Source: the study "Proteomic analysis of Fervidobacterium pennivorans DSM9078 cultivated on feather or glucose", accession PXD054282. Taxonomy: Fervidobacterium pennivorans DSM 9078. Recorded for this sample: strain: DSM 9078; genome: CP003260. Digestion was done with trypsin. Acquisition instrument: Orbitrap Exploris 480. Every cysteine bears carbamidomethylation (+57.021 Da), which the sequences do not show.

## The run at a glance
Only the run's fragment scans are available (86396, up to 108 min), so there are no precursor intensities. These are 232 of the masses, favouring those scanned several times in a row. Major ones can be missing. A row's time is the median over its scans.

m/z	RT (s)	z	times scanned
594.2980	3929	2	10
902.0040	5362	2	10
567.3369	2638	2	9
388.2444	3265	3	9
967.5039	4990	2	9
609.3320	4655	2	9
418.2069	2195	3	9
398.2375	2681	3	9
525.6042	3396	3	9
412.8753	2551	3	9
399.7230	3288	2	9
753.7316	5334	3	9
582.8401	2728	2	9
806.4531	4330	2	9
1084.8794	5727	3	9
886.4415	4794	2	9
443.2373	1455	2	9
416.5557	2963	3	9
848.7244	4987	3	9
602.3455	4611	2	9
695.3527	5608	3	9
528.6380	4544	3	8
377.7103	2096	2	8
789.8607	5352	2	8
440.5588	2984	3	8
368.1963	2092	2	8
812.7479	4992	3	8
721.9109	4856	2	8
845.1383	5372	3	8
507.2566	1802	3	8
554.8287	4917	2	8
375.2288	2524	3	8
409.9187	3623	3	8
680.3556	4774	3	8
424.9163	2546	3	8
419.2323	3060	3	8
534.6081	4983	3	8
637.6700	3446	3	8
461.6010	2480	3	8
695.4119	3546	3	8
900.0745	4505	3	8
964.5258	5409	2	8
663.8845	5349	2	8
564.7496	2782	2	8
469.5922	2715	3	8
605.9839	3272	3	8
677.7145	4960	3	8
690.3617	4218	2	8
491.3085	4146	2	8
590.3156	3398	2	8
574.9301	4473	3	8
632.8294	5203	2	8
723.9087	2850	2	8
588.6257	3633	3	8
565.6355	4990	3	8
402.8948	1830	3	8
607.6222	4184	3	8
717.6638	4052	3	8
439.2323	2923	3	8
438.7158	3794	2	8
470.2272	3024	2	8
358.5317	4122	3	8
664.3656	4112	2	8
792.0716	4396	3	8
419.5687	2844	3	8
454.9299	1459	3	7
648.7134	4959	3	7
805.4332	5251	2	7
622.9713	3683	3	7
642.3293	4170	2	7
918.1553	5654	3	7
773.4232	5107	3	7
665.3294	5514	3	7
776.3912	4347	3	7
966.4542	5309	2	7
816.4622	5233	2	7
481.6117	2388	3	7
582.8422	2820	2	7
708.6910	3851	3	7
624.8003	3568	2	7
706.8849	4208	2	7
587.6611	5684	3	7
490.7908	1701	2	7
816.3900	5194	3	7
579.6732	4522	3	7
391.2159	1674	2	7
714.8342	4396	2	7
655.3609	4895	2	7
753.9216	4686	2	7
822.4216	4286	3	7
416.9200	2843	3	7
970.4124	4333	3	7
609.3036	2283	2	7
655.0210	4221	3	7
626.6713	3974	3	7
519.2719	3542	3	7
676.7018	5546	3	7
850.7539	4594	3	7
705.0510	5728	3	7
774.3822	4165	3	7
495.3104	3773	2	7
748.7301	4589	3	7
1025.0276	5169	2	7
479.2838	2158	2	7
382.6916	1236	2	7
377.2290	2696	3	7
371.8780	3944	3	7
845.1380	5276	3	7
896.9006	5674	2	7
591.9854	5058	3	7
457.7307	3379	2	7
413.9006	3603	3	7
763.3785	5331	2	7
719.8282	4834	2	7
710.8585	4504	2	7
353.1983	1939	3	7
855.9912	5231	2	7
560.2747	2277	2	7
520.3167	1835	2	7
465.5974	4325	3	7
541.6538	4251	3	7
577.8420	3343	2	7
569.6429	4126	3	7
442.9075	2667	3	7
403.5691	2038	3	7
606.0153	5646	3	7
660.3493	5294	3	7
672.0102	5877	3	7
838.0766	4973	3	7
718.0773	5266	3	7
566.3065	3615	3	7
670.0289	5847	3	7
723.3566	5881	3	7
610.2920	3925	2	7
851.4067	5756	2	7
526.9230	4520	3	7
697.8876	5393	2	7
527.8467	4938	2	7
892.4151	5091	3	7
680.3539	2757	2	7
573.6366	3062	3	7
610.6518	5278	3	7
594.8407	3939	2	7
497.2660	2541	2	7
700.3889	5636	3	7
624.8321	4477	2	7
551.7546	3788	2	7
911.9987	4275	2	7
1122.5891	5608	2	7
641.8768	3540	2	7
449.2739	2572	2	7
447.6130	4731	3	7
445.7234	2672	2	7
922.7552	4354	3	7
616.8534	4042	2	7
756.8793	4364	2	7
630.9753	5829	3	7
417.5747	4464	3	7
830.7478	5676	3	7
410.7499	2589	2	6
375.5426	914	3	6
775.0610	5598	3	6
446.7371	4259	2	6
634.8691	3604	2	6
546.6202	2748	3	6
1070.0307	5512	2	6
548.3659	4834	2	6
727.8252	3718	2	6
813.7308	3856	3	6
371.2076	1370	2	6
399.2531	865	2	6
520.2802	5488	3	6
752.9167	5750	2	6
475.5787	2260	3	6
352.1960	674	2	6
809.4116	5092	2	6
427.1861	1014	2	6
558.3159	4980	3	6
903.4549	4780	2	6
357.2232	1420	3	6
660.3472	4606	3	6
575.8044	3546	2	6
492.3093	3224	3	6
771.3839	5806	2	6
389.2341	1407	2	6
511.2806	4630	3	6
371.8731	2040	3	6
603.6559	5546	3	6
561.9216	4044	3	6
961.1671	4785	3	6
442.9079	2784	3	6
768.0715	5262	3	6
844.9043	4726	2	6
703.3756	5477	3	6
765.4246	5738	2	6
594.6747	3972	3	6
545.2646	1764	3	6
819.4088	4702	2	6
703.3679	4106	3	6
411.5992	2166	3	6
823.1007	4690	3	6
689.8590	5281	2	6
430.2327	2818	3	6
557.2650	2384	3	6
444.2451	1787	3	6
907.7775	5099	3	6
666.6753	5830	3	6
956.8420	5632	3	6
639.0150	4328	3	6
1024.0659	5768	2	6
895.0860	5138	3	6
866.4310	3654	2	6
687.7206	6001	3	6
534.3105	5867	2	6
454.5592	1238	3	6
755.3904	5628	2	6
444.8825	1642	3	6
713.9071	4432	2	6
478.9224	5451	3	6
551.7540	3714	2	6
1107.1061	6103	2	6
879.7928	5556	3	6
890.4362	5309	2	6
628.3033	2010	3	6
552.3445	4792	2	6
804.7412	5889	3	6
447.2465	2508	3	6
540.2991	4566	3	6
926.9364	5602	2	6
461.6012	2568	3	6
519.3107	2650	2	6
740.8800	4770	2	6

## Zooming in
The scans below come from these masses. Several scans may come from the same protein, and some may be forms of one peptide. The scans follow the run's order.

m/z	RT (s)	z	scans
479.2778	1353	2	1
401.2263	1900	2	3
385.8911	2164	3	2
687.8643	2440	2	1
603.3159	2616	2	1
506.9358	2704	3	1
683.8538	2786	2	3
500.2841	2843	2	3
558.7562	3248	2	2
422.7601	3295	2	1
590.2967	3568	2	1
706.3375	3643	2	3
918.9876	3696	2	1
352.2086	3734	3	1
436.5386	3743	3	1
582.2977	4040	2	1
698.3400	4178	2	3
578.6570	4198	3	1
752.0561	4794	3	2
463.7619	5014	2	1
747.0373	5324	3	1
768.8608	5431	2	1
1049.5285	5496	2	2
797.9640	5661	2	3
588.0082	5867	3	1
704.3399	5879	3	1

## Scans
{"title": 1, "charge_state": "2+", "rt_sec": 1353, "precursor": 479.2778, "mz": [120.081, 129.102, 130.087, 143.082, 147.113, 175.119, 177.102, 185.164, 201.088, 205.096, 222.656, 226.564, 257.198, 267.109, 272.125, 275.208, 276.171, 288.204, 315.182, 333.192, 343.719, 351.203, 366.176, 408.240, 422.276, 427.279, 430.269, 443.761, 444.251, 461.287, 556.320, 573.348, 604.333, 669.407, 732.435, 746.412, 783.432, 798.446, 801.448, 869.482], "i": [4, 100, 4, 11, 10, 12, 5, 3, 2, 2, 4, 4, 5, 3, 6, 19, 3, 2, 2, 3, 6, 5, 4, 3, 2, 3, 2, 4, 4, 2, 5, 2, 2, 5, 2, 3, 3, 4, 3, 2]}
Fragment matches:
y1: 175.119
y4: 573.348
y5^2: 343.719
y6^2: 408.240
y7^2: 443.761
b2: 143.082
b3: 272.125
b7: 783.432
y3-NH3: 427.279
y4-NH3: 556.320
y5-NH3: 669.407
y6-NH3: 798.446
y7-NH3: 869.482
Likeliest peptide: AAELEIRR
Reliability: confident

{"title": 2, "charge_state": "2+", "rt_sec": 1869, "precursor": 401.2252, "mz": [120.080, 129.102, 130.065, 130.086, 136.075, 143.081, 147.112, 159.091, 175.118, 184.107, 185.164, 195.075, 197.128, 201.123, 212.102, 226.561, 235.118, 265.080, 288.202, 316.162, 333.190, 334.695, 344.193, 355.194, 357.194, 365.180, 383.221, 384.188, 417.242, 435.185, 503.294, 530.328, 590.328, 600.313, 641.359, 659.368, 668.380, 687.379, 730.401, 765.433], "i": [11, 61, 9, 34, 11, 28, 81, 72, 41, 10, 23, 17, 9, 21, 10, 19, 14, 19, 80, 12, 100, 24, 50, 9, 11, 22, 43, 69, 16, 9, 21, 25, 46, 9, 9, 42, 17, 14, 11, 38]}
Compared with scan 1, this peptide measures about 156.11 Da lighter. Recurring here: scan 1's b2 and y1. Shifted by that mass: scan 1's y4 to 417.242 (y3 here).
Fragment matches:
y1: 175.118
y2: 288.202
y3: 417.242
y4: 530.328
y5: 659.368
y6: 730.401
b2: 143.081
y5-H2O: 641.359
y6-NH3^2: 357.194
Likeliest peptide: AAELEIR
Reliability: confident

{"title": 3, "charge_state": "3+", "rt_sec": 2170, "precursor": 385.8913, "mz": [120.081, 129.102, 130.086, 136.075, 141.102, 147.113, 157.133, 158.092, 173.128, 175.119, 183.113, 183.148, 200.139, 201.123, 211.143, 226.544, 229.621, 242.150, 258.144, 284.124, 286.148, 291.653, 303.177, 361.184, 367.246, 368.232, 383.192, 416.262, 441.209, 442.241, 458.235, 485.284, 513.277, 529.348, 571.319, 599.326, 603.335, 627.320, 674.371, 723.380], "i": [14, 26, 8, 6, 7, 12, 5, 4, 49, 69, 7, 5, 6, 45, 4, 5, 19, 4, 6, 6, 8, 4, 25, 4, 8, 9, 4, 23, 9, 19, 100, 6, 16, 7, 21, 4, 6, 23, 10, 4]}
Fragment matches:
y1: 175.119
y2: 303.177
y3: 416.262
y4: 529.348
b4: 442.241
b5: 513.277
b6: 627.320
y1-NH3: 158.092
y2-NH3: 286.148
b7-NH3: 723.380
a5: 485.284
a6: 599.326
Likeliest peptide: RIDGANLLQR
Reliability: confident

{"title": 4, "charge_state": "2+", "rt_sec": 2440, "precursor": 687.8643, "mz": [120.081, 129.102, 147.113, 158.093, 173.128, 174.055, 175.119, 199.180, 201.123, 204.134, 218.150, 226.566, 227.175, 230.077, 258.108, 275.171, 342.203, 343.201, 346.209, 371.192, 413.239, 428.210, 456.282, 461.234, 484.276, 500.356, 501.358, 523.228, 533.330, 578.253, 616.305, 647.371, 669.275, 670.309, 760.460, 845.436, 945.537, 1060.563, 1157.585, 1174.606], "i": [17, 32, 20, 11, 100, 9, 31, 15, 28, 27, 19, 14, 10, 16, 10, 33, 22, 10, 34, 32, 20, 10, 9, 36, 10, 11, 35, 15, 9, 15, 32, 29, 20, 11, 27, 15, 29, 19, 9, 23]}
Fragment matches:
y1: 147.113
y2: 218.150
y5: 533.330
y6: 647.371
y7: 760.460
y9: 945.537
y10: 1060.563
y11: 1174.606
b2: 201.123
b11: 1157.585
y1-H2O: 129.102
a2: 173.128
Likeliest peptide: SLNDGQINTTIAK
Reliability: confident

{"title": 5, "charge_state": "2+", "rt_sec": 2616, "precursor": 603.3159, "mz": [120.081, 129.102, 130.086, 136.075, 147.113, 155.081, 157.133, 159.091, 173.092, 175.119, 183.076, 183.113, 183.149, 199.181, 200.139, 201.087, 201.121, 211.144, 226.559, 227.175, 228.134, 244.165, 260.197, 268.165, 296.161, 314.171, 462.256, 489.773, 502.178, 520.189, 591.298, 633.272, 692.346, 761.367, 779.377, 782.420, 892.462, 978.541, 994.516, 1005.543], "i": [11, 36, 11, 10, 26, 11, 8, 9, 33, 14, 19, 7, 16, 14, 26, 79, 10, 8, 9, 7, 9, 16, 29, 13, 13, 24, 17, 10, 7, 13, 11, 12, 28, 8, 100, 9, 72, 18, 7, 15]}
Fragment matches:
y1: 147.113
y2: 260.197
y4: 462.256
y5: 591.298
y6: 692.346
y7: 779.377
y8: 892.462
y9: 1005.543
b2: 201.087
b3: 314.171
y1-H2O: 129.102
y1-NH3: 130.086
y7-H2O: 761.367
b2-H2O: 183.076
b3-H2O: 296.161
a2: 173.092
internal-LS-H2O: 183.113
internal-IL-CO: 199.181
internal-LS: 201.121
internal-IL: 227.175
Likeliest peptide: EAILSTESDIK
Reliability: confident

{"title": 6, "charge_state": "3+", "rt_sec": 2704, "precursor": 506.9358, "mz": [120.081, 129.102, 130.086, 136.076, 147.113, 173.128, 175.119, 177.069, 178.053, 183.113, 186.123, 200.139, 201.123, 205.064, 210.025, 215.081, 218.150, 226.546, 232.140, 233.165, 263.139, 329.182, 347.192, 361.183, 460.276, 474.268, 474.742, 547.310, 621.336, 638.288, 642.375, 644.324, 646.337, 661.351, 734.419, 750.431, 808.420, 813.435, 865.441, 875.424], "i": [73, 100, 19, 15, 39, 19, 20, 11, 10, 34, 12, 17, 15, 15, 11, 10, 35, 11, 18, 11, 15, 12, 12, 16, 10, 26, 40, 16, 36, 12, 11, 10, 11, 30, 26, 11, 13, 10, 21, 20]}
Fragment matches:
y1: 175.119
y2: 232.140
y3: 361.183
y4: 474.268
y5: 621.336
y6: 734.419
y8^2: 460.276
y11^2: 646.337
b11^2: 644.324
a2: 200.139
immonium F: 120.081
Likeliest peptide: QVDEQGKLFLEGR
Reliability: confident
Apparently also in the isolation window: M(+15.99)GFNSLEAK, 2+, precursor 506.74. Ions: y1 147.113, b2 205.064, y2 218.150, y3 347.192, y5 547.310, y6 661.351, y7 808.420, y8 865.441

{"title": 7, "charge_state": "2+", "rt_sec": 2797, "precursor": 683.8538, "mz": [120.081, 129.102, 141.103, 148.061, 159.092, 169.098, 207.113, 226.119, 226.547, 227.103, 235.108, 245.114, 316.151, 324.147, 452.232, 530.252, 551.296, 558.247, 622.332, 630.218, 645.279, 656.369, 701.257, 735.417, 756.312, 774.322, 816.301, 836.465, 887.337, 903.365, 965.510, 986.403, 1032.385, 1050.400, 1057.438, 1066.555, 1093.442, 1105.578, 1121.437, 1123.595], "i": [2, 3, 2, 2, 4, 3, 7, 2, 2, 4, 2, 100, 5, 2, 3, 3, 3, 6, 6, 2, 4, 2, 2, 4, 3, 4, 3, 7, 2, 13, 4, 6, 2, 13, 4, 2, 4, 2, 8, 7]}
Fragment matches:
y3: 452.232
y4: 551.296
y5: 622.332
y6: 735.417
y7: 836.465
y8: 965.510
y9: 1066.555
y10-H2O: 1105.578
b3-H2O: 226.119
Likeliest peptide: GSVGTETLAVYNR
Reliability: confident

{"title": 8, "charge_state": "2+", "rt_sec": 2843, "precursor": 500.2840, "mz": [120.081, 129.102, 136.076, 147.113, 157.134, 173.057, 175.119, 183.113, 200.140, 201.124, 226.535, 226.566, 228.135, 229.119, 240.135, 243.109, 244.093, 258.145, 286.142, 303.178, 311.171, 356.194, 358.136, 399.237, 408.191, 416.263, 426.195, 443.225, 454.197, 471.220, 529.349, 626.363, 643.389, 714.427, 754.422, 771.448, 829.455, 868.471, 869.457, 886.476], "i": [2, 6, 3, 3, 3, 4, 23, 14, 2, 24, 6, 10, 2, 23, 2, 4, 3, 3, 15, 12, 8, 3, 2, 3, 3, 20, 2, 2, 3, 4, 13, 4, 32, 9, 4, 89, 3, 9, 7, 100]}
Against scan 3, the neutral mass is about 156.10 Da lighter. Shared peaks include that scan's y1, y2, y3 and y4. Shifted by that mass: scan 3's b4 to 286.142 (b3 here), b6 to 471.220 (b5 here).
Fragment matches:
y1: 175.119
y2: 303.178
y3: 416.263
y4: 529.349
y5: 643.389
y6: 714.427
y7: 771.448
y8: 886.476
b2: 229.119
b3: 286.142
b5: 471.220
y3-NH3: 399.237
y5-NH3: 626.363
y7-NH3: 754.422
y8-H2O: 868.471
y8-NH3: 869.457
b5-NH3: 454.197
a2: 201.124
a3: 258.145
a5: 443.225
internal-DG: 173.057
internal-NL-CO: 200.140
internal-NL: 228.135
internal-GAN: 243.109
internal-DGA: 244.093
internal-GANL: 356.194
internal-DGAN: 358.136
Likeliest peptide: IDGANLLQR
Reliability: confident

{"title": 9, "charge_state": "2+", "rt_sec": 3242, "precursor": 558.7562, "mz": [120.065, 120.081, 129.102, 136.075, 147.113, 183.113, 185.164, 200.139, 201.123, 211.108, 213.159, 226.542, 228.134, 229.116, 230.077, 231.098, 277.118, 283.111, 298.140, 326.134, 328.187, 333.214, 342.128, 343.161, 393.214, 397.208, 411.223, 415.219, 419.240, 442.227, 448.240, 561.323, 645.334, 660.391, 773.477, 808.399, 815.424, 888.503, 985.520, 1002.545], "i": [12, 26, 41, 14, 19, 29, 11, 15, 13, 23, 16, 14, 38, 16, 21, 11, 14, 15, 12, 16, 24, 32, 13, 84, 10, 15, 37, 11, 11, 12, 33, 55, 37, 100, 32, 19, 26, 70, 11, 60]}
Fragment matches: nothing assigned
Likeliest peptide: no confident match
A peptide near this m/z would explain some peaks: INDIVIDSVK, 2+, precursor 558.32. Ions: y1 147.113, b2 228.134, y3 333.214, b3 343.161, y4 448.240, y5 561.323, y6 660.391, y7 773.477, y8 888.503, y9 1002.545

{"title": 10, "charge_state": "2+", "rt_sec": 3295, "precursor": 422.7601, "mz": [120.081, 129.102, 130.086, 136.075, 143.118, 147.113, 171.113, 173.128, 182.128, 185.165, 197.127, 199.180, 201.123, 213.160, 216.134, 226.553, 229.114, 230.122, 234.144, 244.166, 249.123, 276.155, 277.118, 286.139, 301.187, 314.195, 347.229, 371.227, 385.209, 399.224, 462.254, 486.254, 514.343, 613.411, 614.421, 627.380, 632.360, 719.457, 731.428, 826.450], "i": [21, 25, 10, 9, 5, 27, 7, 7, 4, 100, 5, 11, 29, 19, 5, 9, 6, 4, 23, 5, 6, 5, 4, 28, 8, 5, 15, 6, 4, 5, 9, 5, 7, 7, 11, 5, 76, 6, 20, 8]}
Fragment matches:
y1: 147.113
y2: 234.144
y3: 347.229
y4: 462.254
y6: 632.360
y7: 731.428
b2: 213.160
y1-H2O: 129.102
y1-NH3: 130.086
y2-H2O: 216.134
a2: 185.165
internal-GL-CO: 143.118
internal-GL: 171.113
internal-LS-CO: 173.128
internal-LS: 201.123
internal-GLD: 286.139
internal-VGLD: 385.209
internal-GLDL: 399.224
Likeliest peptide: LVGLDLSK
Reliability: confident

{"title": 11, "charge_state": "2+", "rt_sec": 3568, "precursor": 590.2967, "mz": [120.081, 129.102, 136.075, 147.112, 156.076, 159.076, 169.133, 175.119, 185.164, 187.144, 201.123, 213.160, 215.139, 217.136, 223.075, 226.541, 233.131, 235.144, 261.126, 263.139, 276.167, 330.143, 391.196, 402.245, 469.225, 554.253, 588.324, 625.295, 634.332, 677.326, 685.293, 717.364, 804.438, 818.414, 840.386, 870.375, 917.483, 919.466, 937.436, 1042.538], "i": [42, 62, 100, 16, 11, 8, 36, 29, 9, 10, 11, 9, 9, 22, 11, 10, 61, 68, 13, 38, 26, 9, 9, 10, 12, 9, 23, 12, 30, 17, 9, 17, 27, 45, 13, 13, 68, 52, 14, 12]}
Fragment matches:
y1: 175.119
y5: 634.332
y7: 804.438
y8: 919.466
b2: 261.126
a2: 233.131
Likeliest peptide: M(+15.99)IDGISLVCR
Reliability: leaning

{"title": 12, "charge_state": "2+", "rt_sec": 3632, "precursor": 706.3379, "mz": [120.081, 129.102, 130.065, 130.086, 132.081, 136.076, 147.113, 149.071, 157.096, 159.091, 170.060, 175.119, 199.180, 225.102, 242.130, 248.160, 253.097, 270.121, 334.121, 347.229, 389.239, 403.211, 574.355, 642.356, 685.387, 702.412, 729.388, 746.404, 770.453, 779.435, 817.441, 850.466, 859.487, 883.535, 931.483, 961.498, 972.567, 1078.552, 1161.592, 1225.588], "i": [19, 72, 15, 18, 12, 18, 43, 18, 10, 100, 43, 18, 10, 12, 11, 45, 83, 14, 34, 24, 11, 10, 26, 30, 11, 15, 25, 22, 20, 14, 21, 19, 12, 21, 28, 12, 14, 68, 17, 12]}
Fragment matches:
y1: 147.113
y2: 248.160
y3: 347.229
y6: 574.355
y7: 702.412
y8: 817.441
y9: 931.483
y10: 1078.552
y11: 1225.588
b2: 334.121
y1-H2O: 129.102
y1-NH3: 130.086
y7-NH3: 685.387
y11-CH4SO: 1161.592
b2-CH4SO: 270.121
immonium F: 120.081
immonium W: 159.091
Likeliest peptide: WM(+15.99)FNDQGGIVTK
Reliability: confident

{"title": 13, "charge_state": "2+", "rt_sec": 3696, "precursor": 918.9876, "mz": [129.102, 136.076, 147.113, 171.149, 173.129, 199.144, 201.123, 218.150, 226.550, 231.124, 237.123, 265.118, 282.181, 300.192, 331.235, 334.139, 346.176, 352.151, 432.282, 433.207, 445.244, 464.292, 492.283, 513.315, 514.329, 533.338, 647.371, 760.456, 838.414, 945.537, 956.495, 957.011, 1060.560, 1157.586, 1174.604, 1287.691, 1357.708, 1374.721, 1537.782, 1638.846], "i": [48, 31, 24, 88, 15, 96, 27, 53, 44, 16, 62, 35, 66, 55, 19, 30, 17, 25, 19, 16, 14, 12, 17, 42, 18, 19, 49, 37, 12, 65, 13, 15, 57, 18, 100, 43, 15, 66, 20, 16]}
Relative to scan 4, this peptide measures about 462.25 Da heavier. Recurring here: scan 4's y1, y2, y6, y7, y9, y10 and y11.
Fragment matches:
y1: 147.113
y2: 218.150
y3: 331.235
y4: 432.282
y6: 647.371
y7: 760.456
y9: 945.537
y10: 1060.560
y11: 1174.604
y12: 1287.691
y13: 1374.721
y14: 1537.782
y15: 1638.846
b2: 199.144
b3: 300.192
y1-H2O: 129.102
y2-NH3: 201.123
y11-NH3: 1157.586
y13-NH3: 1357.708
b3-H2O: 282.181
b4-H2O: 445.244
a2: 171.149
internal-TY-CO: 237.123
internal-TY: 265.118
internal-TYS-H2O: 334.139
internal-TYS: 352.151
immonium Y: 136.076
Likeliest peptide: VVTYSLNDGQINTTIAK
Reliability: confident

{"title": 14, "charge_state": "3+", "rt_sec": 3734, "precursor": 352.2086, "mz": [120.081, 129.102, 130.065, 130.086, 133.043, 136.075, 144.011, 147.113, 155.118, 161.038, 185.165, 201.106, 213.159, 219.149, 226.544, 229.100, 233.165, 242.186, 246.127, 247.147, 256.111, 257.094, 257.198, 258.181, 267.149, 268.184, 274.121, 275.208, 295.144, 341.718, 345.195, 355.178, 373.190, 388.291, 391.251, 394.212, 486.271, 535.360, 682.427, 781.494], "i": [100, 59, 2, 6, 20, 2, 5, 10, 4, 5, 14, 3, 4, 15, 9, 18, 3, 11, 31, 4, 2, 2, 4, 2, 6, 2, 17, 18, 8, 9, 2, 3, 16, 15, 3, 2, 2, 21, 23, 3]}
Fragment matches:
y1: 147.113
y2: 275.208
y3: 388.291
y4: 535.360
y4^2: 268.184
y5: 682.427
y5^2: 341.718
y6: 781.494
y6^2: 391.251
b2: 274.121
b3: 373.190
y1-H2O: 129.102
y1-NH3: 130.086
y2-H2O: 257.198
y2-NH3: 258.181
b2-H2O: 256.111
b3-H2O: 355.178
a1: 133.043
a2: 246.127
a3: 345.195
internal-LV-CO: 185.165
internal-LV: 213.159
internal-LK: 242.186
internal-FF-CO: 267.149
internal-FF: 295.144
internal-VFF: 394.212
immonium F: 120.081
Likeliest peptide: CLVFFLKK
Reliability: confident

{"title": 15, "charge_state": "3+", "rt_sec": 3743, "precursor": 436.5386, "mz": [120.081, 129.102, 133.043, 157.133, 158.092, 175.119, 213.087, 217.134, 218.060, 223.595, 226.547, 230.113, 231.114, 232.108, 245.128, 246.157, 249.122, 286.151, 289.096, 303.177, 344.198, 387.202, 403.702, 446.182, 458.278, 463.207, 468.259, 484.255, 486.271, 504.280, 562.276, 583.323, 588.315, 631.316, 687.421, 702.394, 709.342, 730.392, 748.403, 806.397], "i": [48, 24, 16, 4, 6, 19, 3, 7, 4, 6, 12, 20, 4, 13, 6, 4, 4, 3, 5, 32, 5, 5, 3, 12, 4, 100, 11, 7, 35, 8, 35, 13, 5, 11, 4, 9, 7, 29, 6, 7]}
Fragment matches:
y1: 175.119
y1-NH3: 158.092
immonium F: 120.081
Likeliest peptide: NYIDLFHDDR
Reliability: tentative

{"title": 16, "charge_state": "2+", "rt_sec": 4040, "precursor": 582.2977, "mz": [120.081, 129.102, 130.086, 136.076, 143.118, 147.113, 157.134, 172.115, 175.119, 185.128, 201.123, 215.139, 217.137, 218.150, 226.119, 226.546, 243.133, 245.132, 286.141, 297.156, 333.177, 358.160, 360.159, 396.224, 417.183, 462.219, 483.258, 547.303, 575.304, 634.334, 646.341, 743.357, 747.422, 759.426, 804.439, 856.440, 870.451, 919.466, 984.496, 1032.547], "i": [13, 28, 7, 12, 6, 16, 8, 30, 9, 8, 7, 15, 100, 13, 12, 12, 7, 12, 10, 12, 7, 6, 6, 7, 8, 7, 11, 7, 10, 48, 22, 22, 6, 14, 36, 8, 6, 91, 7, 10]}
Fragment matches:
y1: 175.119
y4: 547.303
y5: 634.334
y6: 747.422
y7: 804.439
y8: 919.466
y9: 1032.547
b2: 245.132
b3: 360.159
b4: 417.183
a2: 217.137
internal-IS: 201.123
internal-IDG: 286.141
Likeliest peptide: MIDGISLVCR
Reliability: confident

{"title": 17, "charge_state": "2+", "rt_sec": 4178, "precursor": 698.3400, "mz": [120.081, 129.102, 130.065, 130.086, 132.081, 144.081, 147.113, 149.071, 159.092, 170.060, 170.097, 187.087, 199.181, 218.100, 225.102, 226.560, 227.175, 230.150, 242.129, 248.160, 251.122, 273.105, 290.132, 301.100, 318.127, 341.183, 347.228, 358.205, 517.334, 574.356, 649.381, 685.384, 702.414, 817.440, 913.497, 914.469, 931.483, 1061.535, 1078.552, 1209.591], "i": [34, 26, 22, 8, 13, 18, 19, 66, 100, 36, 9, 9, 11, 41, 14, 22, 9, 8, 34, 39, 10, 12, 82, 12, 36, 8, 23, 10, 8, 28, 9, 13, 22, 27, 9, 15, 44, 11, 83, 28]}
Against scan 12, the neutral mass is about 16.00 Da lighter. Shared peaks include that scan's y1, y2, y3, y6, y7, y8, y9 and y10. Moved by the same mass: scan 12's b2 to 318.127, y11 to 1209.591.
Fragment matches:
y1: 147.113
y2: 248.160
y3: 347.228
y5: 517.334
y6: 574.356
y7: 702.414
y8: 817.440
y9: 931.483
y10: 1078.552
y11: 1209.591
b2: 318.127
y1-H2O: 129.102
y1-NH3: 130.086
y2-H2O: 230.150
y7-NH3: 685.384
y10-NH3: 1061.535
a2: 290.132
immonium F: 120.081
immonium W: 159.092
Likeliest peptide: WMFNDQGGIVTK
Reliability: confident

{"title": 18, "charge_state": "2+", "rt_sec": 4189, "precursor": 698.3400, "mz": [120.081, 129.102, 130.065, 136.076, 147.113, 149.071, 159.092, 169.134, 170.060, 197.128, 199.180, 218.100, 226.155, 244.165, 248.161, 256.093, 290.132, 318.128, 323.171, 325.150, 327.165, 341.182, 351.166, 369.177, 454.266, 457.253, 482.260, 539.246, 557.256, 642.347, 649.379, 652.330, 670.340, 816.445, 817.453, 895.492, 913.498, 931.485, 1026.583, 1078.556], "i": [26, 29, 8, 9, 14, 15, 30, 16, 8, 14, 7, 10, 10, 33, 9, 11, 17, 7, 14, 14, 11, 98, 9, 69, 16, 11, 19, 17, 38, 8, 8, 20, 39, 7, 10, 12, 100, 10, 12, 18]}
The same precursor as scan 17 and at about the same time. Shared peaks include that scan's b2, y1, y2, y9 and y10.
Fragment matches:
y1: 147.113
y2: 248.161
y9: 931.485
y10: 1078.556
b2: 318.128
y1-H2O: 129.102
a2: 290.132
immonium F: 120.081
immonium W: 159.092
Likeliest peptide: WMFNDQGGIVTK
Reliability: fairly confident

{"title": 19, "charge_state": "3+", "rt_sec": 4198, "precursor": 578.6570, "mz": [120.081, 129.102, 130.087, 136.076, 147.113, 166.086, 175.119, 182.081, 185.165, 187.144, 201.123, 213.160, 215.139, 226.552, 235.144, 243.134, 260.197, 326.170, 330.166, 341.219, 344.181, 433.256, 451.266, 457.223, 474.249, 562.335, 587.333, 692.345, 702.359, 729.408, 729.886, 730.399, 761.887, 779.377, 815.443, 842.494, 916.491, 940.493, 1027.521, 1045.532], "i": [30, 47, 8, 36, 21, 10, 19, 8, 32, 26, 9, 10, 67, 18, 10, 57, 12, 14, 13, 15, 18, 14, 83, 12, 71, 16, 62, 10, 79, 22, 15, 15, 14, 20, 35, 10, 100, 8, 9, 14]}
Relative to scan 5, this peptide measures about 528.33 Da heavier. The peaks in common include scan 5's y1, y2, y6 and y7. Shifted by that mass: that scan's b2 to 729.408 (b7 here), b3 to 842.494 (b8 here).
Fragment matches:
y1: 147.113
y2: 260.197
y6: 692.345
y7: 779.377
b7: 729.408
b8: 842.494
y1-H2O: 129.102
y1-NH3: 130.087
y15-NH3^2: 815.443
Likeliest peptide: SSIIKEAILSTESDIK
Reliability: fairly confident

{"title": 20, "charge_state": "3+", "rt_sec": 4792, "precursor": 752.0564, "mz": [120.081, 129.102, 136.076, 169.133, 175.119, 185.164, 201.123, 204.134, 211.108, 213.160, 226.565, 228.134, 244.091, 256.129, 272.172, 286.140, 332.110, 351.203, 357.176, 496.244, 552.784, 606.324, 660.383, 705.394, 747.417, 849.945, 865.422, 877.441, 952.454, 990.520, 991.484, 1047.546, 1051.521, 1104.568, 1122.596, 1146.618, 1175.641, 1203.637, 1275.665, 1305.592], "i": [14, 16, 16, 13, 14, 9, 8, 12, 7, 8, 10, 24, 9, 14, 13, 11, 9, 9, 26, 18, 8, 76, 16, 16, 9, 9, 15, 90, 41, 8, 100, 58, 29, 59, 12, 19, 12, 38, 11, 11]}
Fragment matches:
y2: 204.134
y3: 351.203
y6: 606.324
y7: 705.394
y8: 865.422
y9: 952.454
y10: 1051.521
b5: 660.383
b6: 747.417
b8: 991.484
b8^2: 496.244
b9: 1104.568
b9^2: 552.784
b10: 1203.637
y1-H2O: 129.102
a10: 1175.641
internal-LV-CO: 185.164
internal-LS: 201.123
internal-LV: 213.160
internal-NL: 228.134
internal-PSA: 256.129
internal-SED: 332.110
immonium F: 120.081
immonium Y: 136.076
Likeliest peptide: RIYNLSEDLVVSCVPSAFGK
Reliability: confident

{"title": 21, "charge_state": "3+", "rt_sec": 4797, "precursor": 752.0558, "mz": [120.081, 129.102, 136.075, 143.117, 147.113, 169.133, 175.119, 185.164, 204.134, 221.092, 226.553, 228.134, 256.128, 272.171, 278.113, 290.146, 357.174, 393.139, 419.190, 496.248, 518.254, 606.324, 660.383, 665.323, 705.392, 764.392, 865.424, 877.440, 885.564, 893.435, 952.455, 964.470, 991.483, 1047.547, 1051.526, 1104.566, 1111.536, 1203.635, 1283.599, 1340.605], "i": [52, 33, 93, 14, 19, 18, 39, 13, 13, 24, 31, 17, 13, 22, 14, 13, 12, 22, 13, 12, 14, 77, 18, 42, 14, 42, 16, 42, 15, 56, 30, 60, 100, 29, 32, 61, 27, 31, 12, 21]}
The same precursor as scan 20 and at about the same time. Shared peaks include that scan's b9, b10, y2, y6, y7, y8, y9 and y10.
Fragment matches:
y1: 147.113
y2: 204.134
y6: 606.324
y7: 705.392
y8: 865.424
y9: 952.455
y10: 1051.526
b5: 660.383
b8: 991.483
b8^2: 496.248
b9: 1104.566
b10: 1203.635
y1-H2O: 129.102
internal-NL: 228.134
internal-PSA: 256.128
immonium F: 120.081
immonium Y: 136.075
Likeliest peptide: RIYNLSEDLVVSCVPSAFGK
Reliability: confident
Apparently also in the isolation window: YGGDFAEVFVEDR, 2+, precursor 752.34. Ions: y1 175.119, b2 221.092, b3 278.113, y2 290.146, b4 393.139, y3 419.190, y4 518.254, y5 665.323, y6 764.392, y7 893.435, y8 964.470, y9 1111.536, y12 1340.605

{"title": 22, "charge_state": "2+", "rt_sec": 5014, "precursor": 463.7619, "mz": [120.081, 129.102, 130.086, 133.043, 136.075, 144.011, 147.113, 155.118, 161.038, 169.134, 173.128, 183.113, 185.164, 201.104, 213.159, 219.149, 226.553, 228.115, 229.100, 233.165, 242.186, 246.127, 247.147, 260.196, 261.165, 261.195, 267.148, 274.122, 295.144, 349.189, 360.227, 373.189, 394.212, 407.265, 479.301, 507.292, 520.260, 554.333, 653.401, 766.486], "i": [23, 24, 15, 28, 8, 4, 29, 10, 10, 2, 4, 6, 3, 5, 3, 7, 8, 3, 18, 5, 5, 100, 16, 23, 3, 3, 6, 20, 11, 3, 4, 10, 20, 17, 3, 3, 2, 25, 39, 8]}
Against scan 14, this peptide measures about 128.09 Da lighter. The peaks in common include that scan's b2, b3 and y1. Moved by the same mass: that scan's y3 to 260.196 (y2 here), y4 to 407.265 (y3 here), y5 to 554.333 (y4 here), y6 to 653.401 (y5 here).
Fragment matches:
y1: 147.113
y2: 260.196
y3: 407.265
y4: 554.333
y5: 653.401
y6: 766.486
b2: 274.122
b3: 373.189
b4: 520.260
y1-H2O: 129.102
y1-NH3: 130.086
y2-H2O: 242.186
a1: 133.043
a2: 246.127
internal-LV-CO: 185.164
internal-LV: 213.159
internal-FF-CO: 267.148
internal-FF: 295.144
internal-LVF: 360.227
internal-VFF: 394.212
immonium F: 120.081
Likeliest peptide: CLVFFLK
Reliability: confident

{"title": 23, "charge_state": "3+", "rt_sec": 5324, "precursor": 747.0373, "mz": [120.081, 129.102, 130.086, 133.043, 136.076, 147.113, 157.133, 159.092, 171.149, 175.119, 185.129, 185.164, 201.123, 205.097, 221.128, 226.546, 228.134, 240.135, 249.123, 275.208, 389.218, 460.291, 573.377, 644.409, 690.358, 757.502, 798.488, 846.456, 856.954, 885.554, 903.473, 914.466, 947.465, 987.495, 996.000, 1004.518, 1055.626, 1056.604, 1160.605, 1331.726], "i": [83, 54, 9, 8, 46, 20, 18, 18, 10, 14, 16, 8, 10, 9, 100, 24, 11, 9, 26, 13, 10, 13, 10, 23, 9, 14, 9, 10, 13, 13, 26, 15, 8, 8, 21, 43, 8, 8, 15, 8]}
Fragment matches:
y1: 147.113
y2: 275.208
y9: 1055.626
y11: 1331.726
y14^2: 856.954
y15^2: 914.466
y16^2: 996.000
b2: 249.123
y1-H2O: 129.102
y1-NH3: 130.086
a2: 221.128
internal-FG: 205.097
immonium F: 120.081
immonium Y: 136.076
Likeliest peptide: TFYDSFFEFGLRPDIEKK
Reliability: fairly confident

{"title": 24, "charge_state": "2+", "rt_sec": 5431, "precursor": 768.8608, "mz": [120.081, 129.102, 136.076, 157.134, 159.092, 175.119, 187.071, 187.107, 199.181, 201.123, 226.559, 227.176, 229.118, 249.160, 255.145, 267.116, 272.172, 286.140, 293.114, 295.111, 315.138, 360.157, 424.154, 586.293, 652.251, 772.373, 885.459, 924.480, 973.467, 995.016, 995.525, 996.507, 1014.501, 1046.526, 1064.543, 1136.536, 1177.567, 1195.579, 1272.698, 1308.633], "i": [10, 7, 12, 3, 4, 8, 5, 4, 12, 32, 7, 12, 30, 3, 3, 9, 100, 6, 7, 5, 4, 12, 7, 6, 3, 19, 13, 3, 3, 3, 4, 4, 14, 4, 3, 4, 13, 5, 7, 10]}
Fragment matches: nothing assigned
Likeliest peptide: unidentified

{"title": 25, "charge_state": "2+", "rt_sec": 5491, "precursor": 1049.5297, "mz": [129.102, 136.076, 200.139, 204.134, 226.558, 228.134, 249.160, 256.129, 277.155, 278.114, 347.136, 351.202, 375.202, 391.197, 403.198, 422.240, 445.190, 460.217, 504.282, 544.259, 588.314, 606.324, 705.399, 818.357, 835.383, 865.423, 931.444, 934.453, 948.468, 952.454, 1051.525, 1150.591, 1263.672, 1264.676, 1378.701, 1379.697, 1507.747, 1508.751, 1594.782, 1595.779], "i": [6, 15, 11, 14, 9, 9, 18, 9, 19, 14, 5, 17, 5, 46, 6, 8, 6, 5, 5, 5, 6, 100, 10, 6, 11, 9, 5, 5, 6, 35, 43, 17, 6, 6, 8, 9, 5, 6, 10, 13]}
Against scan 21, this peptide measures about 156.10 Da lighter. Shared peaks include scan 21's y2, y6, y7, y8, y9 and y10. Moved by the same mass: scan 21's b5 to 504.282 (b4 here), b8 to 835.383 (b7 here), b9 to 948.468 (b8 here).
Fragment matches:
y2: 204.134
y3: 351.202
y4: 422.240
y6: 606.324
y7: 705.399
y8: 865.423
y9: 952.454
y10: 1051.525
y11: 1150.591
y12: 1263.672
y13: 1378.701
y14: 1507.747
y15: 1594.782
b2: 277.155
b3: 391.197
b4: 504.282
b7: 835.383
b8: 948.468
y1-H2O: 129.102
y6-H2O: 588.314
y9-H2O: 934.453
b7-NH3: 818.357
b8-NH3: 931.444
a2: 249.160
internal-NL-CO: 200.139
internal-NL: 228.134
internal-PSA: 256.129
internal-YN: 278.114
internal-VSC: 347.136
internal-PSAF: 403.198
internal-LSED: 445.190
internal-PSAFG: 460.217
immonium Y: 136.076
y12 M+1: 1264.676
y13 M+1: 1379.697
y14 M+1: 1508.751
y15 M+1: 1595.779
Likeliest peptide: IYNLSEDLVVSCVPSAFGK
Reliability: confident

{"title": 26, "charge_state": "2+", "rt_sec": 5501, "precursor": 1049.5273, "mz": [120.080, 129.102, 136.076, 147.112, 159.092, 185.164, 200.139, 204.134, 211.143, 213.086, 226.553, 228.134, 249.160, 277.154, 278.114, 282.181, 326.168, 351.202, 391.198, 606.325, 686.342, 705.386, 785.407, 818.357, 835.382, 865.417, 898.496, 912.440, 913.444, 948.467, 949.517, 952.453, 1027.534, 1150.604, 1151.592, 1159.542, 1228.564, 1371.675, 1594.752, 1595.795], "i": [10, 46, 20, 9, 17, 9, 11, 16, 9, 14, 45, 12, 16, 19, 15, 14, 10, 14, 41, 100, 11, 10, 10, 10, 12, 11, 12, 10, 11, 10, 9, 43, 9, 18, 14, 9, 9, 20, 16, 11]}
Same precursor as scan 25 and at about the same time. Shared peaks include that scan's b7, b8, y2, y3, y6, y7, y8 and y9.
Fragment matches:
y1: 147.112
y2: 204.134
y3: 351.202
y6: 606.325
y7: 705.386
y8: 865.417
y9: 952.453
b2: 277.154
b3: 391.198
b7: 835.382
b8: 948.467
y1-H2O: 129.102
b7-NH3: 818.357
a2: 249.160
internal-NL-CO: 200.139
internal-NL: 228.134
internal-YN: 278.114
immonium F: 120.080
immonium Y: 136.076
Likeliest peptide: IYNLSEDLVVSCVPSAFGK
Reliability: confident

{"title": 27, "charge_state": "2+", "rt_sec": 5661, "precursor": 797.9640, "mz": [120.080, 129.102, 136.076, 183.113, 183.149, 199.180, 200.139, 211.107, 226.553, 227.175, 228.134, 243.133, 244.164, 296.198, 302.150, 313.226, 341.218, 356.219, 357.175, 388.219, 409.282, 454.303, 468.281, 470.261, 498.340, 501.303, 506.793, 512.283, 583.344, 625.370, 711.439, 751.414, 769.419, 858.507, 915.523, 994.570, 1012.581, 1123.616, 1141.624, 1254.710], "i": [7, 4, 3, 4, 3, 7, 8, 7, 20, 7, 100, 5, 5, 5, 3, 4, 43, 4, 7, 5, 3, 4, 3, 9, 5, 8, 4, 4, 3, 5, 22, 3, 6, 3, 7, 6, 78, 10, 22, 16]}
Fragment matches:
y2: 244.164
y4: 388.219
y5: 501.303
y7: 711.439
y7^2: 356.219
y8: 858.507
y9: 915.523
y10: 1012.581
y10^2: 506.793
y11: 1141.624
y12: 1254.710
b2: 228.134
b3: 341.218
b4: 454.303
b5: 583.344
y1-H2O: 129.102
y10-H2O: 994.570
y11-H2O: 1123.616
b2-NH3: 211.107
a2: 200.139
a3: 313.226
internal-II-CO: 199.180
internal-II: 227.175
internal-IE: 243.133
internal-PGF: 302.150
internal-PILGS: 468.281
internal-NIIE: 470.261
internal-PGFPI: 512.283
internal-PGFPIL: 625.370
immonium F: 120.080
Likeliest peptide: LNIIEPGFPILGSPK
Reliability: confident

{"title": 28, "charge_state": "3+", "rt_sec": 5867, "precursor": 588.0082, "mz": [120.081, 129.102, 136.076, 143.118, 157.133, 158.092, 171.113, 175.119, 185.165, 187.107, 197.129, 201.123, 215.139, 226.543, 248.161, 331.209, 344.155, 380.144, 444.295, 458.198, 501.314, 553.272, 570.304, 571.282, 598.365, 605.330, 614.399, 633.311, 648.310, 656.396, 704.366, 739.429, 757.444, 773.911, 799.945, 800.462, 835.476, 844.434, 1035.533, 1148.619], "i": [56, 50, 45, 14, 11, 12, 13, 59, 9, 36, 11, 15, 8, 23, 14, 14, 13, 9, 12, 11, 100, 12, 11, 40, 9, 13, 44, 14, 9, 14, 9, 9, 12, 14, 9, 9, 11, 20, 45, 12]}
Fragment matches:
y1: 175.119
y3: 331.209
y4: 444.295
y5: 501.314
y6: 614.399
b6: 656.396
b7: 757.444
b9: 1035.533
b10: 1148.619
y1-NH3: 158.092
b7-H2O: 739.429
internal-LG-CO: 143.118
internal-LG: 171.113
internal-IT-H2O: 197.129
internal-SI: 201.123
internal-IT: 215.139
internal-TYD: 380.144
immonium Y: 136.076
Likeliest peptide: KIVDSITYDILGIVGR
Reliability: confident

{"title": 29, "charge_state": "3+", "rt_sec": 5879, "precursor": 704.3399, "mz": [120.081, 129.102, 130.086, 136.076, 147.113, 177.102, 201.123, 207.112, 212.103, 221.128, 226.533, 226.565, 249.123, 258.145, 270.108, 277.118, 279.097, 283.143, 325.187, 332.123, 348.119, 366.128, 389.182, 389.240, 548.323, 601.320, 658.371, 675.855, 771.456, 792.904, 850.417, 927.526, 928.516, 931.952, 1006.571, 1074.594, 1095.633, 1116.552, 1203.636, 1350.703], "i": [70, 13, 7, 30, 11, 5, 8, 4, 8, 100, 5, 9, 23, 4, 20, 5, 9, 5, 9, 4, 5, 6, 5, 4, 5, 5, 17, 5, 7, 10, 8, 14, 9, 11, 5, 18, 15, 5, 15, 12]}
Against scan 23, this peptide measures about 128.09 Da lighter. The peaks in common include that scan's b2 and y1. Moved by the same mass, divided by the ion's charge: scan 23's y9 to 927.526 (y8 here), y11 to 1203.636 (y10 here), y14^2 to 792.904 (y13^2 here), y15^2 to 850.417 (y14^2 here), y16^2 to 931.952 (y15^2 here).
Fragment matches:
y1: 147.113
y3: 389.240
y5: 601.320
y8: 927.526
y9: 1074.594
y10: 1203.636
y11: 1350.703
y11^2: 675.855
y13^2: 792.904
y14^2: 850.417
y15^2: 931.952
b2: 249.123
y1-H2O: 129.102
y1-NH3: 130.086
y2-H2O: 258.145
a2: 221.128
internal-FE: 277.118
internal-YD: 279.097
internal-YDS-H2O: 348.119
internal-YDS: 366.128
immonium F: 120.081
immonium Y: 136.076
Likeliest peptide: TFYDSFFEFGLRPDIEK
Reliability: confident

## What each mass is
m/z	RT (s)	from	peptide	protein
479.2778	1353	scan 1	AAELEIRR	Uncharacterized protein (H9UDY7)
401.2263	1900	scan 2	AAELEIR	Uncharacterized protein (H9UDY7)
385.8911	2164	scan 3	RIDGANLLQR	Carbohydrate ABC transporter membrane protein 1, CUT1 family (H9UAV0)
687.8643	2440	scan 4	SLNDGQINTTIAK	Uncharacterized protein (H9UDY7)
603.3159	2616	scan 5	EAILSTESDIK	Uncharacterized protein (H9UDY7)
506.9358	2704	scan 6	QVDEQGKLFLEGR	Flagellar basal body L-ring protein (H9UCC2)
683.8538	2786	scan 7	GSVGTETLAVYNR	Carbohydrate ABC transporter membrane protein 1, CUT1 family (H9UAV0)
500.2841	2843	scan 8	IDGANLLQR	Carbohydrate ABC transporter membrane protein 1, CUT1 family (H9UAV0)
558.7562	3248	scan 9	unlabelled	-
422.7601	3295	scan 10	LVGLDLSK	Flagellar basal body L-ring protein (H9UCC2)
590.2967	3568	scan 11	M(+15.99)IDGISLVCR (uncertain)	Uncharacterized protein (H9UDY7), if the peptide is right
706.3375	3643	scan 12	WM(+15.99)FNDQGGIVTK	Carbohydrate ABC transporter membrane protein 1, CUT1 family (H9UAV0)
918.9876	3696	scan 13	VVTYSLNDGQINTTIAK	Uncharacterized protein (H9UDY7)
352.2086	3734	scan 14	CLVFFLKK	Uncharacterized protein (H9UDY7)
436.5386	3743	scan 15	NYIDLFHDDR (uncertain)	Carbohydrate ABC transporter membrane protein 1, CUT1 family (H9UAV0), if the peptide is right
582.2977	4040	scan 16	MIDGISLVCR	Uncharacterized protein (H9UDY7)
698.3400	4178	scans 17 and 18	WMFNDQGGIVTK	Carbohydrate ABC transporter membrane protein 1, CUT1 family (H9UAV0)
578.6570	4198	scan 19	SSIIKEAILSTESDIK	Uncharacterized protein (H9UDY7)
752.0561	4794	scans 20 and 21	RIYNLSEDLVVSCVPSAFGK	Uncharacterized protein (H9UDY7)
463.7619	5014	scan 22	CLVFFLK	Uncharacterized protein (H9UDY7)
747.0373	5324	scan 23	TFYDSFFEFGLRPDIEKK	Carbohydrate ABC transporter membrane protein 1, CUT1 family (H9UAV0)
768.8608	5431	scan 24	unlabelled	-
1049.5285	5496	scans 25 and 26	IYNLSEDLVVSCVPSAFGK	Uncharacterized protein (H9UDY7)
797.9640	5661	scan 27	LNIIEPGFPILGSPK	Carbohydrate ABC transporter membrane protein 1, CUT1 family (H9UAV0)
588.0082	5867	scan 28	KIVDSITYDILGIVGR	Uncharacterized protein (H9UDY7)
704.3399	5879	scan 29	TFYDSFFEFGLRPDIEK	Carbohydrate ABC transporter membrane protein 1, CUT1 family (H9UAV0)

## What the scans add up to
- Scans 1, 2, 4, 5, 13, 14, 16, 19, 20, 21, 22, 25, 26 and 28: 12 peptides of Uncharacterized protein (Ferpe_1672, H9UDY7). These scans cover residues 8-24, 76-110, 209-224 and 242-267 of its 306 residues. Scan 11 may belong here too.
- Scans 3, 7, 8, 12, 17, 18, 23, 27 and 29: 7 peptides of Carbohydrate ABC transporter membrane protein 1, CUT1 family (Ferpe_0505, H9UAV0). These scans cover residues 33-50, 126-137, 142-156, 194-203 and 240-252 of its 295 residues. Scan 15 may belong here too.
- Scans 6 and 10: 2 peptides of Flagellar basal body L-ring protein (Ferpe_1058, H9UCC2). These scans cover residues 91-98 and 128-140 of its 210 residues.